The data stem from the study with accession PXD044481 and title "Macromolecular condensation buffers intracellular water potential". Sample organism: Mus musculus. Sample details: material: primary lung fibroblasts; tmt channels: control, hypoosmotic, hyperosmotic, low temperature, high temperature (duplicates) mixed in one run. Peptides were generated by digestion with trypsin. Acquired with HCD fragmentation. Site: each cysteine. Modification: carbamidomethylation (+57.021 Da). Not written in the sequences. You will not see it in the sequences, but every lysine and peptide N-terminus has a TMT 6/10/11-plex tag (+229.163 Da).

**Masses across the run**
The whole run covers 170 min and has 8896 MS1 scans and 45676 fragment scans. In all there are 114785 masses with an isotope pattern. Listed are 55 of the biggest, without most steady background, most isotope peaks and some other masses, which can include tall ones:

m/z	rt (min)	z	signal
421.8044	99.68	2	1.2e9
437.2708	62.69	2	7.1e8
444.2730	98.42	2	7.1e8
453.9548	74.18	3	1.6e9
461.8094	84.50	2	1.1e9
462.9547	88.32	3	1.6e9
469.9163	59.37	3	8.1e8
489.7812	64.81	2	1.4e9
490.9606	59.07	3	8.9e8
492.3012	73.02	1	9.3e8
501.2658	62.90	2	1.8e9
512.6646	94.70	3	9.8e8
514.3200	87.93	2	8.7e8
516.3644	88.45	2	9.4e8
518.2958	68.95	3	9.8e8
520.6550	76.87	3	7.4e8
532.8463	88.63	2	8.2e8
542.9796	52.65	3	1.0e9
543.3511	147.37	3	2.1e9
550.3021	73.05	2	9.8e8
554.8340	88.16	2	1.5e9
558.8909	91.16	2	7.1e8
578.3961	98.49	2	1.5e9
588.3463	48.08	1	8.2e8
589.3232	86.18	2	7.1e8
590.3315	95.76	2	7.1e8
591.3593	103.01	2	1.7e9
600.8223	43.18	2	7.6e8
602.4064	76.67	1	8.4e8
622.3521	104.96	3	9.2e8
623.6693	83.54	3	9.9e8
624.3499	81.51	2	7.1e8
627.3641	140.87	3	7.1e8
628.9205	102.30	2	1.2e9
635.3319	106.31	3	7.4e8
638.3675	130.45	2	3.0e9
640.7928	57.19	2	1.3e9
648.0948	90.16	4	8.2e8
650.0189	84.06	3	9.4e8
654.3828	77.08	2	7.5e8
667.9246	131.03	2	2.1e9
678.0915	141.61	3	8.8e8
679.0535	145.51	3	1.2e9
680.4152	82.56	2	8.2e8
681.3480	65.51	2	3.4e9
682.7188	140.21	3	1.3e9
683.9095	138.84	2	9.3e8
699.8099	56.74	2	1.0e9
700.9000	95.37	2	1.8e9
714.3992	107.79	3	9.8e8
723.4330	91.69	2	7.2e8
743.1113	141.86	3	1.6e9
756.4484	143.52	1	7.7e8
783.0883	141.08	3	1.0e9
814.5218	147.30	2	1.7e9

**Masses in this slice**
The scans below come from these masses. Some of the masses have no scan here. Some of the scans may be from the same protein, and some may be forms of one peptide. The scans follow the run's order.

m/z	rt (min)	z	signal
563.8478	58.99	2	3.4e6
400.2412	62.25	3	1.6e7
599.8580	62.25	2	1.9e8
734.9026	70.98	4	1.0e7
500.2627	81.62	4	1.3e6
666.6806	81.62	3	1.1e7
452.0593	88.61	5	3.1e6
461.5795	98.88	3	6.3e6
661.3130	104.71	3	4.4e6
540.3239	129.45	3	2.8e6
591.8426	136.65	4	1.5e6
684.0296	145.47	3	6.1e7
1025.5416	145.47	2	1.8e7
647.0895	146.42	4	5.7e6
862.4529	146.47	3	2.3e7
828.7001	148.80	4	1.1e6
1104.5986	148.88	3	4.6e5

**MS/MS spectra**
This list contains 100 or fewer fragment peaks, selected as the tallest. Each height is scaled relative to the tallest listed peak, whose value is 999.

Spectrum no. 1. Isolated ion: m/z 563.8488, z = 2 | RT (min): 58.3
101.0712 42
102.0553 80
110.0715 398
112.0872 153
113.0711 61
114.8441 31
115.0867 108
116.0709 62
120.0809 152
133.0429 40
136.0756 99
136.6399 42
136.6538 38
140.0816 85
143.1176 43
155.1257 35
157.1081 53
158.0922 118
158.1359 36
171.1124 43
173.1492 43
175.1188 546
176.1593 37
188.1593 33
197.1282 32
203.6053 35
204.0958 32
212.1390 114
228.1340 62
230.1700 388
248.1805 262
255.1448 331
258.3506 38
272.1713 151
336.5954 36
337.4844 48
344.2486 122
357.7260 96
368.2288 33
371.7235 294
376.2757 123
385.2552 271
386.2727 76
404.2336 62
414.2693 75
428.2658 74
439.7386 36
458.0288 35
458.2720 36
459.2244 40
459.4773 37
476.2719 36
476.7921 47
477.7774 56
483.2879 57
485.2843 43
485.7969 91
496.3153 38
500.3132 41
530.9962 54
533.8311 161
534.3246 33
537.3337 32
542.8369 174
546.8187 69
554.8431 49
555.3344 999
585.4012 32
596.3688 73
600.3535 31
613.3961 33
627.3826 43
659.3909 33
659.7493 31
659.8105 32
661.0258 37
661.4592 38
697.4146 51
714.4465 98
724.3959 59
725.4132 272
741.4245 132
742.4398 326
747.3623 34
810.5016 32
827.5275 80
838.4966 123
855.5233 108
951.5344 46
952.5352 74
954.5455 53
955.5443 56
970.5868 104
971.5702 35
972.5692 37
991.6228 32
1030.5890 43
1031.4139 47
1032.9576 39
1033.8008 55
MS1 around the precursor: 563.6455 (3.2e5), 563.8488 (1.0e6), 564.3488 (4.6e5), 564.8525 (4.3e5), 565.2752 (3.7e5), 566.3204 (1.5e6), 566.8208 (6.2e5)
ID: RNLELPR
Match confidence: 0.99
Assigned peaks: 102.0553 Imm-E | 112.0872 Imm-R-NH3 | 157.1081 y1-H2O | 158.0922 y1-NH3 | 175.1188 y1 | 228.1340 internal NL | 230.1700 whole tag | 255.1448 y2-NH3 | 272.1713 y2 | 368.2288 y3-NH3 | 371.7235 b4++ | 385.2552 y3 | 386.2727 b1 | 428.2658 b5++ | 476.7921 b6++ | 483.2879 b2-NH3 | 500.3132 b2 | 554.8431 precursor-H2O++ | 555.3344 precursor-NH3++ | 585.4012 a3 | 596.3688 b3-NH3 | 613.3961 b3 | 627.3826 y5 | 714.4465 a4 | 724.3959 y6-NH3 | 725.4132 b4-NH3 | 741.4245 y6 | 742.4398 b4 | 827.5275 a5 | 838.4966 b5-NH3 | 855.5233 b5

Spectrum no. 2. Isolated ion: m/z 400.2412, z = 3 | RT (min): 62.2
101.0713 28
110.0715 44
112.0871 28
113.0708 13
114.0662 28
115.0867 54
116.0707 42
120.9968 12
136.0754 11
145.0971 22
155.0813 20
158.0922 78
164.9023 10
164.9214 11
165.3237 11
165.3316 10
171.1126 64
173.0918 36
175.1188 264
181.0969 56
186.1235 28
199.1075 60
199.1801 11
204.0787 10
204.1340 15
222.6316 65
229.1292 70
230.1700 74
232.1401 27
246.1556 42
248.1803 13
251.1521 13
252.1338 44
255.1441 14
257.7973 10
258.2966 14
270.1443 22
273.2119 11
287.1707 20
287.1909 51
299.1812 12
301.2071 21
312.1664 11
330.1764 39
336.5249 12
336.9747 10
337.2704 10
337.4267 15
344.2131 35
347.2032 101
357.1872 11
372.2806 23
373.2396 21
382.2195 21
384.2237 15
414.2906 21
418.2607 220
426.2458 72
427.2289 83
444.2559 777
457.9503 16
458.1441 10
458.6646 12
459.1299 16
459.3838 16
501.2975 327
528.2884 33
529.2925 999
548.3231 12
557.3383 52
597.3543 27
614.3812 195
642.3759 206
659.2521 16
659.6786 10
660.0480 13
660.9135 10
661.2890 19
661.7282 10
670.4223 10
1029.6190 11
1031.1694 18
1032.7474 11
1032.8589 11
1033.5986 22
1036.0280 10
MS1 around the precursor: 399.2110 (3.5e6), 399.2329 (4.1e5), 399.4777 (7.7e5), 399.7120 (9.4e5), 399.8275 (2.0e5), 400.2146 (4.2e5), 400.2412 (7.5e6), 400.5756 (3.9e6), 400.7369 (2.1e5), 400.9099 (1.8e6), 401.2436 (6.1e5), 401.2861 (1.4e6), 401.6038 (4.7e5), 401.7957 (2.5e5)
ID: GGGQIIPTAR
Match confidence: 0.99
Assigned peaks: 101.0713 Imm-Q | 112.0871 Imm-R-NH3 | 145.0971 internal TA-CO | 155.0813 internal TA-H2O | 158.0922 y1-NH3 | 171.1126 internal PT-CO | 173.0918 internal TA | 175.1188 y1 | 181.0969 internal PT-H2O | 199.1075 internal PT | 222.6316 y4++ | 229.1292 y2-NH3 | 230.1700 whole tag | 246.1556 y2 | 252.1338 internal PTA-H2O | 270.1443 internal PTA | 287.1909 b1 | 330.1764 y3-NH3 | 344.2131 b2 | 347.2032 y3 | 373.2396 a3 | 426.2458 y4-H2O | 427.2289 y4-NH3 | 444.2559 y4 | 501.2975 a4 | 529.2925 b4 | 557.3383 y5 | 614.3812 a5 | 642.3759 b5 | 670.4223 y6

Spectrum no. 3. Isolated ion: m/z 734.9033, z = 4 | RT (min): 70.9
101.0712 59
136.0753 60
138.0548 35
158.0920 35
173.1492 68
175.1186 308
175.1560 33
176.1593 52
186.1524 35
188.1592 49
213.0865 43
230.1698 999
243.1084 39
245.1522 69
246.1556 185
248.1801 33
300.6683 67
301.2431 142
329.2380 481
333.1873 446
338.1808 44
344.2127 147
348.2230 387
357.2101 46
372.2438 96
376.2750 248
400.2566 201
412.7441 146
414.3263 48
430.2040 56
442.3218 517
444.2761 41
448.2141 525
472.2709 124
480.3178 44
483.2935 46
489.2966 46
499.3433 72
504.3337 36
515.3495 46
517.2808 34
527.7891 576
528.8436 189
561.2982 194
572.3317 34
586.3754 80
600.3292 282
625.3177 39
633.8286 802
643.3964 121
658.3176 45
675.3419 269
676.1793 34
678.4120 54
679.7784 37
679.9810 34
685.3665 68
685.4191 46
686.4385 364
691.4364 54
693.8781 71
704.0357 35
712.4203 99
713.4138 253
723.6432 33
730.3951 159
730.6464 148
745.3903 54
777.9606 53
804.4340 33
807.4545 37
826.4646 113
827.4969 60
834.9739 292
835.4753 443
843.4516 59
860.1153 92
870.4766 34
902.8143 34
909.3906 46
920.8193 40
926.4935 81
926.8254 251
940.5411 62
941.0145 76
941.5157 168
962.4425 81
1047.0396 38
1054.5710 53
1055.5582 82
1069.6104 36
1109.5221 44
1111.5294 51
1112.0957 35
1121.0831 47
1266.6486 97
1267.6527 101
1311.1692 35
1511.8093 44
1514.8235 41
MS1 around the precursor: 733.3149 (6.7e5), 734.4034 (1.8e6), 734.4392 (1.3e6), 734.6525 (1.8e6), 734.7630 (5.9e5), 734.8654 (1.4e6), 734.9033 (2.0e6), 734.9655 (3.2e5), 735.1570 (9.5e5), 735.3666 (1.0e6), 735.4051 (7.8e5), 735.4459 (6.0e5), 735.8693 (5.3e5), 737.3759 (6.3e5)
ID: NQQLINQQKDPDTEEYRK isolated at M+2
Match confidence: 0.95
Assigned peaks: 101.0712 Imm-Q | 136.0753 Imm-Y | 230.1698 whole tag | 344.2127 b1 | 348.2230 y3++ | 376.2750 y1 | 412.7441 y4++ | 444.2761 a2 | 472.2709 b2 | 483.2935 internal QQLI | 515.3495 y2-NH3 | 527.7891 y6++ | 572.3317 a3 | 600.3292 b3 | 625.3177 y8-NH3++ | 633.8286 y8++ | 678.4120 y3-NH3 | 685.3665 internal KDPD | 685.4191 a4 | 713.4138 b4 | 807.4545 y4-NH3 | 826.4646 b10-NH3++ | 834.9739 b10++ | 835.4753 b10++ isotope | 940.5411 b6 | 941.0145 b12++ | 941.5157 b12++ isotope | 1054.5710 y6 | 1266.6486 y8 | 1267.6527 y8 isotope

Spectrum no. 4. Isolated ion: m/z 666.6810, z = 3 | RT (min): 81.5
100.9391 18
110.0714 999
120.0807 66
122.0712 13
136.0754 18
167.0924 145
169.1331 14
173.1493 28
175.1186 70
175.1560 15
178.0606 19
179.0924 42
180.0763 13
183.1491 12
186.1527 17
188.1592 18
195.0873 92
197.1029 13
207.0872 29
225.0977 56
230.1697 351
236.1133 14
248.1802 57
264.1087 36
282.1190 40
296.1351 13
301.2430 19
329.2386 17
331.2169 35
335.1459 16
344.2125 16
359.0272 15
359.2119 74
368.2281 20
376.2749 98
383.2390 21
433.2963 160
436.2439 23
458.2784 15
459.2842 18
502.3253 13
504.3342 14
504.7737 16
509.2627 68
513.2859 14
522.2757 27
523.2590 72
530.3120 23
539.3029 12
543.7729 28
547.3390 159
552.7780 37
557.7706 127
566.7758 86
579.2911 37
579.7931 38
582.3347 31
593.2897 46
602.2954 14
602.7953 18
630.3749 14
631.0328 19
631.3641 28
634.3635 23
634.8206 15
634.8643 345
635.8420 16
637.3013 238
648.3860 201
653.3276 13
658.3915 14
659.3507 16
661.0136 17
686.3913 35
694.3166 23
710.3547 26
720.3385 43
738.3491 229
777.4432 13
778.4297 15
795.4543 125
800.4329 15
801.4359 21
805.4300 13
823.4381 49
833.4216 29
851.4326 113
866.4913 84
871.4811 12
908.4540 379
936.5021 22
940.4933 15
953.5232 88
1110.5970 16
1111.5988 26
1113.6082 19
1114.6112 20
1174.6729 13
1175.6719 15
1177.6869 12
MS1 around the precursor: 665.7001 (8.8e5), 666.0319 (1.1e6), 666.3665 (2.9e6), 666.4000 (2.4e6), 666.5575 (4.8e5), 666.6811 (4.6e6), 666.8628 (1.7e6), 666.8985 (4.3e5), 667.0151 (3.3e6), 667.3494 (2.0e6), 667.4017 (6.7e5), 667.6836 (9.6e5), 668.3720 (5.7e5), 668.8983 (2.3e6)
ID: EYDTIGHSAFTNGK
Match confidence: 0.99
Assigned peaks: 110.0714 Imm-H | 120.0807 Imm-F | 136.0754 Imm-Y | 167.0924 internal GH-CO | 195.0873 internal GH | 197.1029 internal HS-CO | 207.0872 internal HS-H2O | 225.0977 internal HS | 230.1697 whole tag | 264.1087 internal GHS-H2O | 282.1190 internal GHS | 296.1351 internal HSA | 331.2169 a1 | 359.2119 b1 | 376.2749 y1 | 433.2963 y2 | 522.2757 b2 | 523.2590 b7++ | 530.3120 y3-NH3 | 547.3390 y3 | 557.7706 b8-H2O++ | 566.7758 b8++ | 593.2897 b9-H2O++ | 602.2954 b9++ | 602.7953 b9++ isotope | 630.3749 y4-H2O | 631.3641 y4-NH3 | 637.3013 b3 | 648.3860 y4 | 710.3547 a4 | 720.3385 b4-H2O | 738.3491 b4 | 777.4432 y5-H2O | 778.4297 y5-NH3 | 795.4543 y5 | 823.4381 a5 | 833.4216 b5-H2O | 851.4326 b5 | 866.4913 y6 | 908.4540 b6 | 936.5021 y7-NH3 | 953.5232 y7

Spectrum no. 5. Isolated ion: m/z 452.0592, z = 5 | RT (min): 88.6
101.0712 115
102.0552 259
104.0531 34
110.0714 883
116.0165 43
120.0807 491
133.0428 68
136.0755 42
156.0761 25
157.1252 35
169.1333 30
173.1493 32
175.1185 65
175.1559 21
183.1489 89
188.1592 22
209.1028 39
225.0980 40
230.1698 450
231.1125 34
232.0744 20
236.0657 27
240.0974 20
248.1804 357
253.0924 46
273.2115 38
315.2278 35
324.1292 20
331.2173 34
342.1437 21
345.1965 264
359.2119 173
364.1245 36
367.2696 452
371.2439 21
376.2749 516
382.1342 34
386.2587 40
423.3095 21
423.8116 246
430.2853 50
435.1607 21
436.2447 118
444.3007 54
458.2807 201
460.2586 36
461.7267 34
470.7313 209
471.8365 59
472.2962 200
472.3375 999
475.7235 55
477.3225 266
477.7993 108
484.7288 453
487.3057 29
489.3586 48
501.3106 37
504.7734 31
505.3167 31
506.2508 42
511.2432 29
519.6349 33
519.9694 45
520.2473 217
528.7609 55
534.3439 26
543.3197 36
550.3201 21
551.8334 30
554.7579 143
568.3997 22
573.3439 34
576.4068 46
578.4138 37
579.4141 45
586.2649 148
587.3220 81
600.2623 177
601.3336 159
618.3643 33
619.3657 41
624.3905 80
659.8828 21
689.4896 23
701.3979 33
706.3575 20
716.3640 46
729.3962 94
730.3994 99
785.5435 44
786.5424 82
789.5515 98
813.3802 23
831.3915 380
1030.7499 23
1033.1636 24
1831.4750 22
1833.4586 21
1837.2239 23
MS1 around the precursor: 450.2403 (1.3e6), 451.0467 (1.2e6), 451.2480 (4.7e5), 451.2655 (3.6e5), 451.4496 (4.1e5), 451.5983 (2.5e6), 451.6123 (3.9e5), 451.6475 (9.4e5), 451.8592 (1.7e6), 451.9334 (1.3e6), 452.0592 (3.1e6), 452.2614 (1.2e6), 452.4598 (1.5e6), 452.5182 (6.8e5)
ID: DLEEDHACIPIKK isolated at M+1
Match confidence: 0.99
Assigned peaks: 102.0552 Imm-E | 110.0714 Imm-H | 133.0428 Imm-C(cam) | 209.1028 internal HA | 225.0980 internal DH-CO | 230.1698 whole tag | 232.0744 internal AC | 253.0924 internal DH | 315.2278 y4+++ | 324.1292 internal DHA | 345.1965 b1 | 364.1245 internal EDH-H2O | 367.2696 y2++ | 376.2749 y1 | 382.1342 internal EDH | 423.8116 y3++ | 430.2853 a2 | 458.2807 b2 | 472.3375 y4++ | 475.7235 b6-H2O++ | 484.7288 b6++ | 511.2432 b7-H2O++ | 520.2473 b7++ | 568.3997 internal PIK | 587.3220 b3 | 600.2623 b8++ | 716.3640 b4 | 813.3802 b5-H2O | 831.3915 b5

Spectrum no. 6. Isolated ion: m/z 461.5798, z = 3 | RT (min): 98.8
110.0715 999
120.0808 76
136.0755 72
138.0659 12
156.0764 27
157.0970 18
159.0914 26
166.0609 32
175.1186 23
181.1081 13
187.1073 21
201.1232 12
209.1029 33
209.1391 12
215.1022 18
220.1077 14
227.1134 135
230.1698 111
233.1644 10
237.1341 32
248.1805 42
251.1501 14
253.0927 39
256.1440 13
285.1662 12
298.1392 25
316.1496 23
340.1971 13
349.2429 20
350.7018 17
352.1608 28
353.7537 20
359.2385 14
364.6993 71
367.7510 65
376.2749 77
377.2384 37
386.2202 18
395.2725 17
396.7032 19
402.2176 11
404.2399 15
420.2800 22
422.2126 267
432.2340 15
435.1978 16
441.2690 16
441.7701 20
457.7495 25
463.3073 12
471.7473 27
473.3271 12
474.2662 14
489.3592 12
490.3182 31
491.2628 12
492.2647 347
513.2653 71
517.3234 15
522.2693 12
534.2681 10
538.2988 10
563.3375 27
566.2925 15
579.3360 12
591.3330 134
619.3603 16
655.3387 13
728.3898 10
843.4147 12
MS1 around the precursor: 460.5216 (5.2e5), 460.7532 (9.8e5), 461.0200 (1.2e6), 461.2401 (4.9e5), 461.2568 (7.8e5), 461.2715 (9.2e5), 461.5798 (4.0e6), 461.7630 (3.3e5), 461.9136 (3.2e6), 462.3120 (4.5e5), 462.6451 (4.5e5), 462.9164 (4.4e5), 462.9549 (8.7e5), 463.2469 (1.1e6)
ID: FDVHDVTLHA
Match confidence: 0.99
Assigned peaks: 110.0715 Imm-H | 120.0808 Imm-F | 187.1073 internal DV-CO | 201.1232 internal VT | 209.1029 y2-H2O | 209.1391 internal VH-CO | 215.1022 internal DV | 227.1134 y2 | 230.1698 whole tag | 237.1341 internal VH | 251.1501 internal LH | 253.0927 internal HD | 298.1392 internal DVT-H2O | 316.1496 internal DVT | 340.1971 y3 | 349.2429 a1 | 352.1608 internal DVH | 364.6993 b4++ | 377.2384 b1 | 396.7032 y7++ | 422.2126 b5++ | 471.7473 b6++ | 492.2647 b2 | 513.2653 b7-H2O++ | 522.2693 b7++ | 563.3375 a3 | 591.3330 b3 | 655.3387 y6 | 728.3898 b4 | 843.4147 b5

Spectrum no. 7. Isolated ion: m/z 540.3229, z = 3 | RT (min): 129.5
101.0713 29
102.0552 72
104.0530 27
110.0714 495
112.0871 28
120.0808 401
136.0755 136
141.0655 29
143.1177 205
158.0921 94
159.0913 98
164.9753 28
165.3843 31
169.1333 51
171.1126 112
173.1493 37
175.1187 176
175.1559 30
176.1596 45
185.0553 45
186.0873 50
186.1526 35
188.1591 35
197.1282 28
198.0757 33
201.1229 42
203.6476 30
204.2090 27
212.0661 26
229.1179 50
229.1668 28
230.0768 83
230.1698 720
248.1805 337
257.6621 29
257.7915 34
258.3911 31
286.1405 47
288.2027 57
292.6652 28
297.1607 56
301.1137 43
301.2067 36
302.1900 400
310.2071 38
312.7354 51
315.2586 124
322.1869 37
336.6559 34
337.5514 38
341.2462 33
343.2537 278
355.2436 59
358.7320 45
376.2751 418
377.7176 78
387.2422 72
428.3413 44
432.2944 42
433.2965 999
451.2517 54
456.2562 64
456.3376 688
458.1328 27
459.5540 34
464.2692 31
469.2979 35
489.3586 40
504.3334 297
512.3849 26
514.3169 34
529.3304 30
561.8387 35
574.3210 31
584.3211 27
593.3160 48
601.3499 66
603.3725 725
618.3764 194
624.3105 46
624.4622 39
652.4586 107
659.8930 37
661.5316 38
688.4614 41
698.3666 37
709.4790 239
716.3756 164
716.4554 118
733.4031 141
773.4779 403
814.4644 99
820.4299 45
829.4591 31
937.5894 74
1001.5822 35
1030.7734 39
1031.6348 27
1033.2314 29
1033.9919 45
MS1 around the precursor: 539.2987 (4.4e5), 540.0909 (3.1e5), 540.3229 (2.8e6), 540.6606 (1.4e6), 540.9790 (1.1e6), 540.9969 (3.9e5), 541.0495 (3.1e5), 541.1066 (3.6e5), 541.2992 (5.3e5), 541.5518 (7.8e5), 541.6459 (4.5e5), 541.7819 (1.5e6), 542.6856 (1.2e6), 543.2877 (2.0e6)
ID: LLM[+15.9949]LGLDNAGK
Match confidence: 0.99
Assigned peaks: 104.0530 Imm-M | 143.1177 internal LG-CO | 158.0921 internal NA-CO | 171.1126 internal LG | 186.0873 internal NA | 201.1229 internal LD-CO | 229.1179 internal LD | 230.0768 internal DN | 230.1698 whole tag | 286.1405 internal GLD | 301.1137 internal DNA | 315.2586 a1 | 343.2537 b1 | 376.2751 y1 | 428.3413 a2 | 433.2965 y2 | 456.3376 b2 | 504.3334 y3 | 601.3499 y4-NH3 | 603.3725 b3 | 618.3764 y4 | 652.4586 b4-CH4SO | 688.4614 a4 | 709.4790 b5-CH4SO | 716.3756 y5-NH3 | 716.4554 b4 | 733.4031 y5 | 773.4779 b5 | 829.4591 y6-NH3 | 937.5894 b7-CH4SO | 1001.5822 b7

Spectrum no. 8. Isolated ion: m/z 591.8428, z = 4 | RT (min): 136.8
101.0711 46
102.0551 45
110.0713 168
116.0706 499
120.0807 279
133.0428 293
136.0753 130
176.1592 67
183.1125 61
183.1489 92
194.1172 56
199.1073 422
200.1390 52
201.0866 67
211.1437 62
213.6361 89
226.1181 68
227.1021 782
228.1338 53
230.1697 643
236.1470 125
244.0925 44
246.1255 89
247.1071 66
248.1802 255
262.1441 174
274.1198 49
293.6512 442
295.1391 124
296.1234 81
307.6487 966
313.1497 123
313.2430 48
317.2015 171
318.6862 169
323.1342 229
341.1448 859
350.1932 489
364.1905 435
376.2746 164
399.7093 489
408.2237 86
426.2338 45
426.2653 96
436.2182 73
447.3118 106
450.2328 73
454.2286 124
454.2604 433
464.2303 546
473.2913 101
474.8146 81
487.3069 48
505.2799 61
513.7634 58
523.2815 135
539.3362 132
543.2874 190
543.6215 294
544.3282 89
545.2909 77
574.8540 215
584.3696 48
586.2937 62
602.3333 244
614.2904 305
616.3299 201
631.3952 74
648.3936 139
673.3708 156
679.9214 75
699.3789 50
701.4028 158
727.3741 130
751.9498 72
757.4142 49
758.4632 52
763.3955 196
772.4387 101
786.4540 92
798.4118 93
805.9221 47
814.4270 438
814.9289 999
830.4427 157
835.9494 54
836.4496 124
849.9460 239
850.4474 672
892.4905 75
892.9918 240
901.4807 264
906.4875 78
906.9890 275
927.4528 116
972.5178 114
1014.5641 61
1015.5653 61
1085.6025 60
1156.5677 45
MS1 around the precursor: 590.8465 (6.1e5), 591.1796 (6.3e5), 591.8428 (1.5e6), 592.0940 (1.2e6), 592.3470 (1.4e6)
ID: WEAFVSGPLAETNKK
Match confidence: 0.90
Assigned peaks: 102.0551 Imm-E | 120.0807 Imm-F | 230.1697 whole tag | 376.2746 y1 | 474.8146 y4++ | 539.3362 y5++ | 545.2909 b2 | 574.8540 y6++ | 616.3299 b3 | 631.3952 y7++ | 679.9214 y8++ | 751.9498 y10++ | 763.3955 b4

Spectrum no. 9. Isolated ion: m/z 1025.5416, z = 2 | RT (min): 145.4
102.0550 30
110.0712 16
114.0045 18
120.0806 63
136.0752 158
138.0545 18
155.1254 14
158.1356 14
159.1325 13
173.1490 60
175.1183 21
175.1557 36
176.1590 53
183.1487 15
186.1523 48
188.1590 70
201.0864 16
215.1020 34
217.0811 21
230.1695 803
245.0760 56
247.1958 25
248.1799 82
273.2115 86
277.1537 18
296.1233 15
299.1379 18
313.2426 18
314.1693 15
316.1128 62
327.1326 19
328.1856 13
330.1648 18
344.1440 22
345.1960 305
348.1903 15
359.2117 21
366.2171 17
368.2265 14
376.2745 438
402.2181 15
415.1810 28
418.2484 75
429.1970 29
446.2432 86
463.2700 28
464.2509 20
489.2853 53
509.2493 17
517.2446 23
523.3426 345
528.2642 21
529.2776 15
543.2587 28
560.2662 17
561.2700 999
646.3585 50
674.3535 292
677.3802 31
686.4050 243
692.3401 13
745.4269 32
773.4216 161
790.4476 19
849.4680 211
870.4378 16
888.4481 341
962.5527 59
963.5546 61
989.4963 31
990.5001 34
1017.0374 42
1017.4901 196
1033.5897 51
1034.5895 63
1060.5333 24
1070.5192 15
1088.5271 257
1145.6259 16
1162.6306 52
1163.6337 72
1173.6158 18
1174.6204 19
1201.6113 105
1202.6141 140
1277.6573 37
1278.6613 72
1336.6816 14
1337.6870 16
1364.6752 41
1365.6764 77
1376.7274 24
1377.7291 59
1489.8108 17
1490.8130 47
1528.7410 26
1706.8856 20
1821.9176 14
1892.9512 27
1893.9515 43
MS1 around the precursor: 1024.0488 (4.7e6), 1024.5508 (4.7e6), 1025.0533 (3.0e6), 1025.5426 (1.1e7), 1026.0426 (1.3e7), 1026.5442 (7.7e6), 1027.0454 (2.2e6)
ID: DTDIVDEAIYYFK
Match confidence: 0.99
Assigned peaks: 102.0550 Imm-E | 120.0806 Imm-F | 136.0752 Imm-Y | 201.0864 internal EA | 215.1020 internal VD | 217.0811 internal TD | 230.1695 whole tag | 245.0760 internal DE | 277.1537 internal IY | 299.1379 internal YY-CO | 314.1693 internal EAI | 316.1128 internal DEA | 327.1326 internal YY | 328.1856 internal DIV | 330.1648 internal TDI | 344.1440 internal VDE | 345.1960 b1 | 348.1903 internal AIY | 376.2745 y1 | 415.1810 internal VDEA | 418.2484 a2 | 429.1970 internal DEAI | 446.2432 b2 | 523.3426 y2 | 543.2587 b3-H2O | 561.2700 b3 | 646.3585 a4 | 674.3535 b4 | 686.4050 y3 | 745.4269 a5 | 773.4216 b5 | 849.4680 y4 | 870.4378 b6-H2O | 888.4481 b6 | 962.5527 y5 | 963.5546 y5 isotope | 989.4963 a7 | 990.5001 a7 isotope | 1017.4901 b7 | 1033.5897 y6 | 1034.5895 y6 isotope | 1060.5333 a8 | 1070.5192 b8-H2O | 1088.5271 b8 | 1162.6306 y7 | 1163.6337 y7 isotope | 1173.6158 a9 | 1174.6204 a9 isotope | 1201.6113 b9 | 1202.6141 b9 isotope | 1277.6573 y8 | 1336.6816 a10 | 1337.6870 a10 isotope | 1364.6752 b10 | 1376.7274 y9 | 1489.8108 y10

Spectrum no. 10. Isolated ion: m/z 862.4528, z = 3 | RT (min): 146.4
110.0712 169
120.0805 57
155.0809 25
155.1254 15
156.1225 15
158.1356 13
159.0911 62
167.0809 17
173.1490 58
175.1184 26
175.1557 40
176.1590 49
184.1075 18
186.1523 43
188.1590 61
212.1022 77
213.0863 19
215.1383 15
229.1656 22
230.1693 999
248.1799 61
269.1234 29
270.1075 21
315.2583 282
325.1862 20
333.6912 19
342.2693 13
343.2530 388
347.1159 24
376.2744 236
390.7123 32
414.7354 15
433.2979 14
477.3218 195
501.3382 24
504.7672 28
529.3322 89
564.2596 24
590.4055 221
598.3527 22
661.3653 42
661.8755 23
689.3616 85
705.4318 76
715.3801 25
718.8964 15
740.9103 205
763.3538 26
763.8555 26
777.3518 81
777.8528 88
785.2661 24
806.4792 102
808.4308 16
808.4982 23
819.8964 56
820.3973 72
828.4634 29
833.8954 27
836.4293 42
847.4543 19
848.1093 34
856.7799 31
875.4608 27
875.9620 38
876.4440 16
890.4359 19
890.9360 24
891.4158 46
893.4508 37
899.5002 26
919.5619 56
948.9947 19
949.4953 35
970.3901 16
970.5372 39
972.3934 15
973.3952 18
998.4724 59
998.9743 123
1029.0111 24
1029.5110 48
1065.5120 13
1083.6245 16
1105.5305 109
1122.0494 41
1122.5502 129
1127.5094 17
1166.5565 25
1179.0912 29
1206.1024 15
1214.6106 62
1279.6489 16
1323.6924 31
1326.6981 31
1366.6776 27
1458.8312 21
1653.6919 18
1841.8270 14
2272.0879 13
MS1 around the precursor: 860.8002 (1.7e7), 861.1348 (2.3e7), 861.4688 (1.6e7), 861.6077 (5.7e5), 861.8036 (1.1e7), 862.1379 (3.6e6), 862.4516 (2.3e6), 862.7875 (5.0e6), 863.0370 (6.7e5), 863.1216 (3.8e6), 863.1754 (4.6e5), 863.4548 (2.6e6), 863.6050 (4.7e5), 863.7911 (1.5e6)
ID: IWCFGPDGTGPNILTDITK with a sodium ion in place of a proton (+21.982 Da); the site is not settled
Match confidence: 0.90
Assigned peaks: 120.0805 Imm-F | 159.0911 Imm-W | 230.1693 whole tag | 269.1234 internal GPN | 315.2583 a1 | 325.1862 internal PNI | 343.2530 b1 | 376.2744 y1 | 477.3218 y2 | 501.3382 a2 | 529.3322 b2 | 590.4055 y3 | 661.3653 a3 | 689.3616 b3 | 705.4318 y4 | 806.4792 y5 | 808.4308 a4 | 836.4293 b4 | 856.7799 precursor-NH3+++ | 875.4608 y15++ | 875.9620 y15++ isotope | 893.4508 b5 | 919.5619 y6 | 948.9947 y16++ | 949.4953 y16++ isotope | 1029.0111 y17++ | 1029.5110 y17++ isotope | 1122.0494 y18++ | 1127.5094 b7 | 1458.8312 y12

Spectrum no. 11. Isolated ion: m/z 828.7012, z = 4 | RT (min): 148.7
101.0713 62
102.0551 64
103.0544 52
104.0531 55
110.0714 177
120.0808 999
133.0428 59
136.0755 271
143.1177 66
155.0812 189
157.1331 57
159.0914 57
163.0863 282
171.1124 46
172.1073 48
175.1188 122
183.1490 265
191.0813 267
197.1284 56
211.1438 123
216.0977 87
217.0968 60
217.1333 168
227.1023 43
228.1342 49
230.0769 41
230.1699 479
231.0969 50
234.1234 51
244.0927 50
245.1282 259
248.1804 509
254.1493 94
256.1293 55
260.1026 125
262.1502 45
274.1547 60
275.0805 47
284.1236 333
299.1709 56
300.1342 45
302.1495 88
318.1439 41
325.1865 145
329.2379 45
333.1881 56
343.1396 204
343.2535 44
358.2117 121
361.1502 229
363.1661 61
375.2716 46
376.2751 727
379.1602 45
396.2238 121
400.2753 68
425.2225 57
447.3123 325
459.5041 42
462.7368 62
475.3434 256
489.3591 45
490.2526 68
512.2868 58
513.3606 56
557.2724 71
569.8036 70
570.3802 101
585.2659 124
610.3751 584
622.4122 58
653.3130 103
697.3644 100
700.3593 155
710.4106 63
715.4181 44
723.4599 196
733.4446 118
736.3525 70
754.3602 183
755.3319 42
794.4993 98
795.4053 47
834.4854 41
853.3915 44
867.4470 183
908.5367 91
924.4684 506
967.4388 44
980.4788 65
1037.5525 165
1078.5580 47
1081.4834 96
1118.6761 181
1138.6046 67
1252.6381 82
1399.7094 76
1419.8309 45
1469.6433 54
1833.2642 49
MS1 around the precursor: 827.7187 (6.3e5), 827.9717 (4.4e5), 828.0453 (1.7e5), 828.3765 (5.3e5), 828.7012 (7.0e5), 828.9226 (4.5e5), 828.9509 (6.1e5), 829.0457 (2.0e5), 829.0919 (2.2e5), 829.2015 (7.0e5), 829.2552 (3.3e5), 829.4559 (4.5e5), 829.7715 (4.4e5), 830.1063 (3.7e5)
ID: EMYTLGITNFPIPGEPGFPLNAIYAK
Match confidence: 0.99
Assigned peaks: 102.0551 Imm-E | 104.0531 Imm-M | 120.0808 Imm-F | 136.0755 Imm-Y | 230.1699 whole tag | 284.1236 internal PGE | 299.1709 internal LNA | 302.1495 internal PGF | 325.1865 internal PLN | 358.2117 internal FPI | 363.1661 internal TNF | 376.2751 y1 | 396.2238 internal PLNA | 447.3123 y2 | 490.2526 b2 | 512.2868 internal PGFPL | 585.2659 internal PGEPGF | 610.3751 y3 | 653.3130 b3 | 710.4106 y11++ | 723.4599 y4 | 736.3525 b4-H2O | 754.3602 b4 | 794.4993 y5 | 867.4470 b5 | 908.5367 y6 | 924.4684 b6 | 1037.5525 b7 | 1118.6761 y8 | 1138.6046 b8 | 1252.6381 b9 | 1399.7094 b10

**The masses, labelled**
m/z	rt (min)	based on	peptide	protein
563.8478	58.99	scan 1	RNLELPR	Lima1
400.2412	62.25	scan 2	GGGQIIPTAR	Eef2 (or a close relative)
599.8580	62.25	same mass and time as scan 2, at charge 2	GGGQIIPTAR	Eef2 (or a close relative)
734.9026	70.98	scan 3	NQQLINQQKDPDTEEYRK isolated at M+2	Tpr
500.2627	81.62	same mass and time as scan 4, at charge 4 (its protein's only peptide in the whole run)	EYDTIGHSAFTNGK	Dnajb9 (rests on one peptide)
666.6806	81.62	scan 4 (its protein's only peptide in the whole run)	EYDTIGHSAFTNGK	Dnajb9 (rests on one peptide)
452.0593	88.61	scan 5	DLEEDHACIPIKK isolated at M+1	Eef2
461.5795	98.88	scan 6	FDVHDVTLHA	Eef2
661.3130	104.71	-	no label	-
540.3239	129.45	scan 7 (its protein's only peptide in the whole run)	LLM[+15.9949]LGLDNAGK	Arl2 (rests on one peptide)
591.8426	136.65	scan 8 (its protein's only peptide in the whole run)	WEAFVSGPLAETNKK	Ppp6r1 (rests on one peptide)
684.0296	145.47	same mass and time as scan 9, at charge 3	DTDIVDEAIYYFK	Arpc3
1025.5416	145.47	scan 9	DTDIVDEAIYYFK	Arpc3
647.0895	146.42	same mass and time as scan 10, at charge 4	IWCFGPDGTGPNILTDITK, carrying a sodium ion in place of a proton (+21.982 Da) at an undetermined site	Eef2
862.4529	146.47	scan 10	IWCFGPDGTGPNILTDITK and a sodium ion in place of a proton (+21.982 Da), position not fixed by the fragments	Eef2
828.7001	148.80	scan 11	EMYTLGITNFPIPGEPGFPLNAIYAK	Arpc3
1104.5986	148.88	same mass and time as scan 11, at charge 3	EMYTLGITNFPIPGEPGFPLNAIYAK	Arpc3

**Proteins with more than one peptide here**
- Scans 2, 5, 6 and 10: 4 peptides of Elongation factor 2 (Eef2, P58252). These scans cover residues 560-572, 649-667, 702-711 and 717-726 of its 858 residues. 1 of the peptides could also come from a close relative.
- Scans 9 and 11: 2 peptides of Actin-related protein 2/3 complex subunit 3 (Arpc3, Q9JM76). These scans cover residues 38-50 and 94-119 of its 178 residues.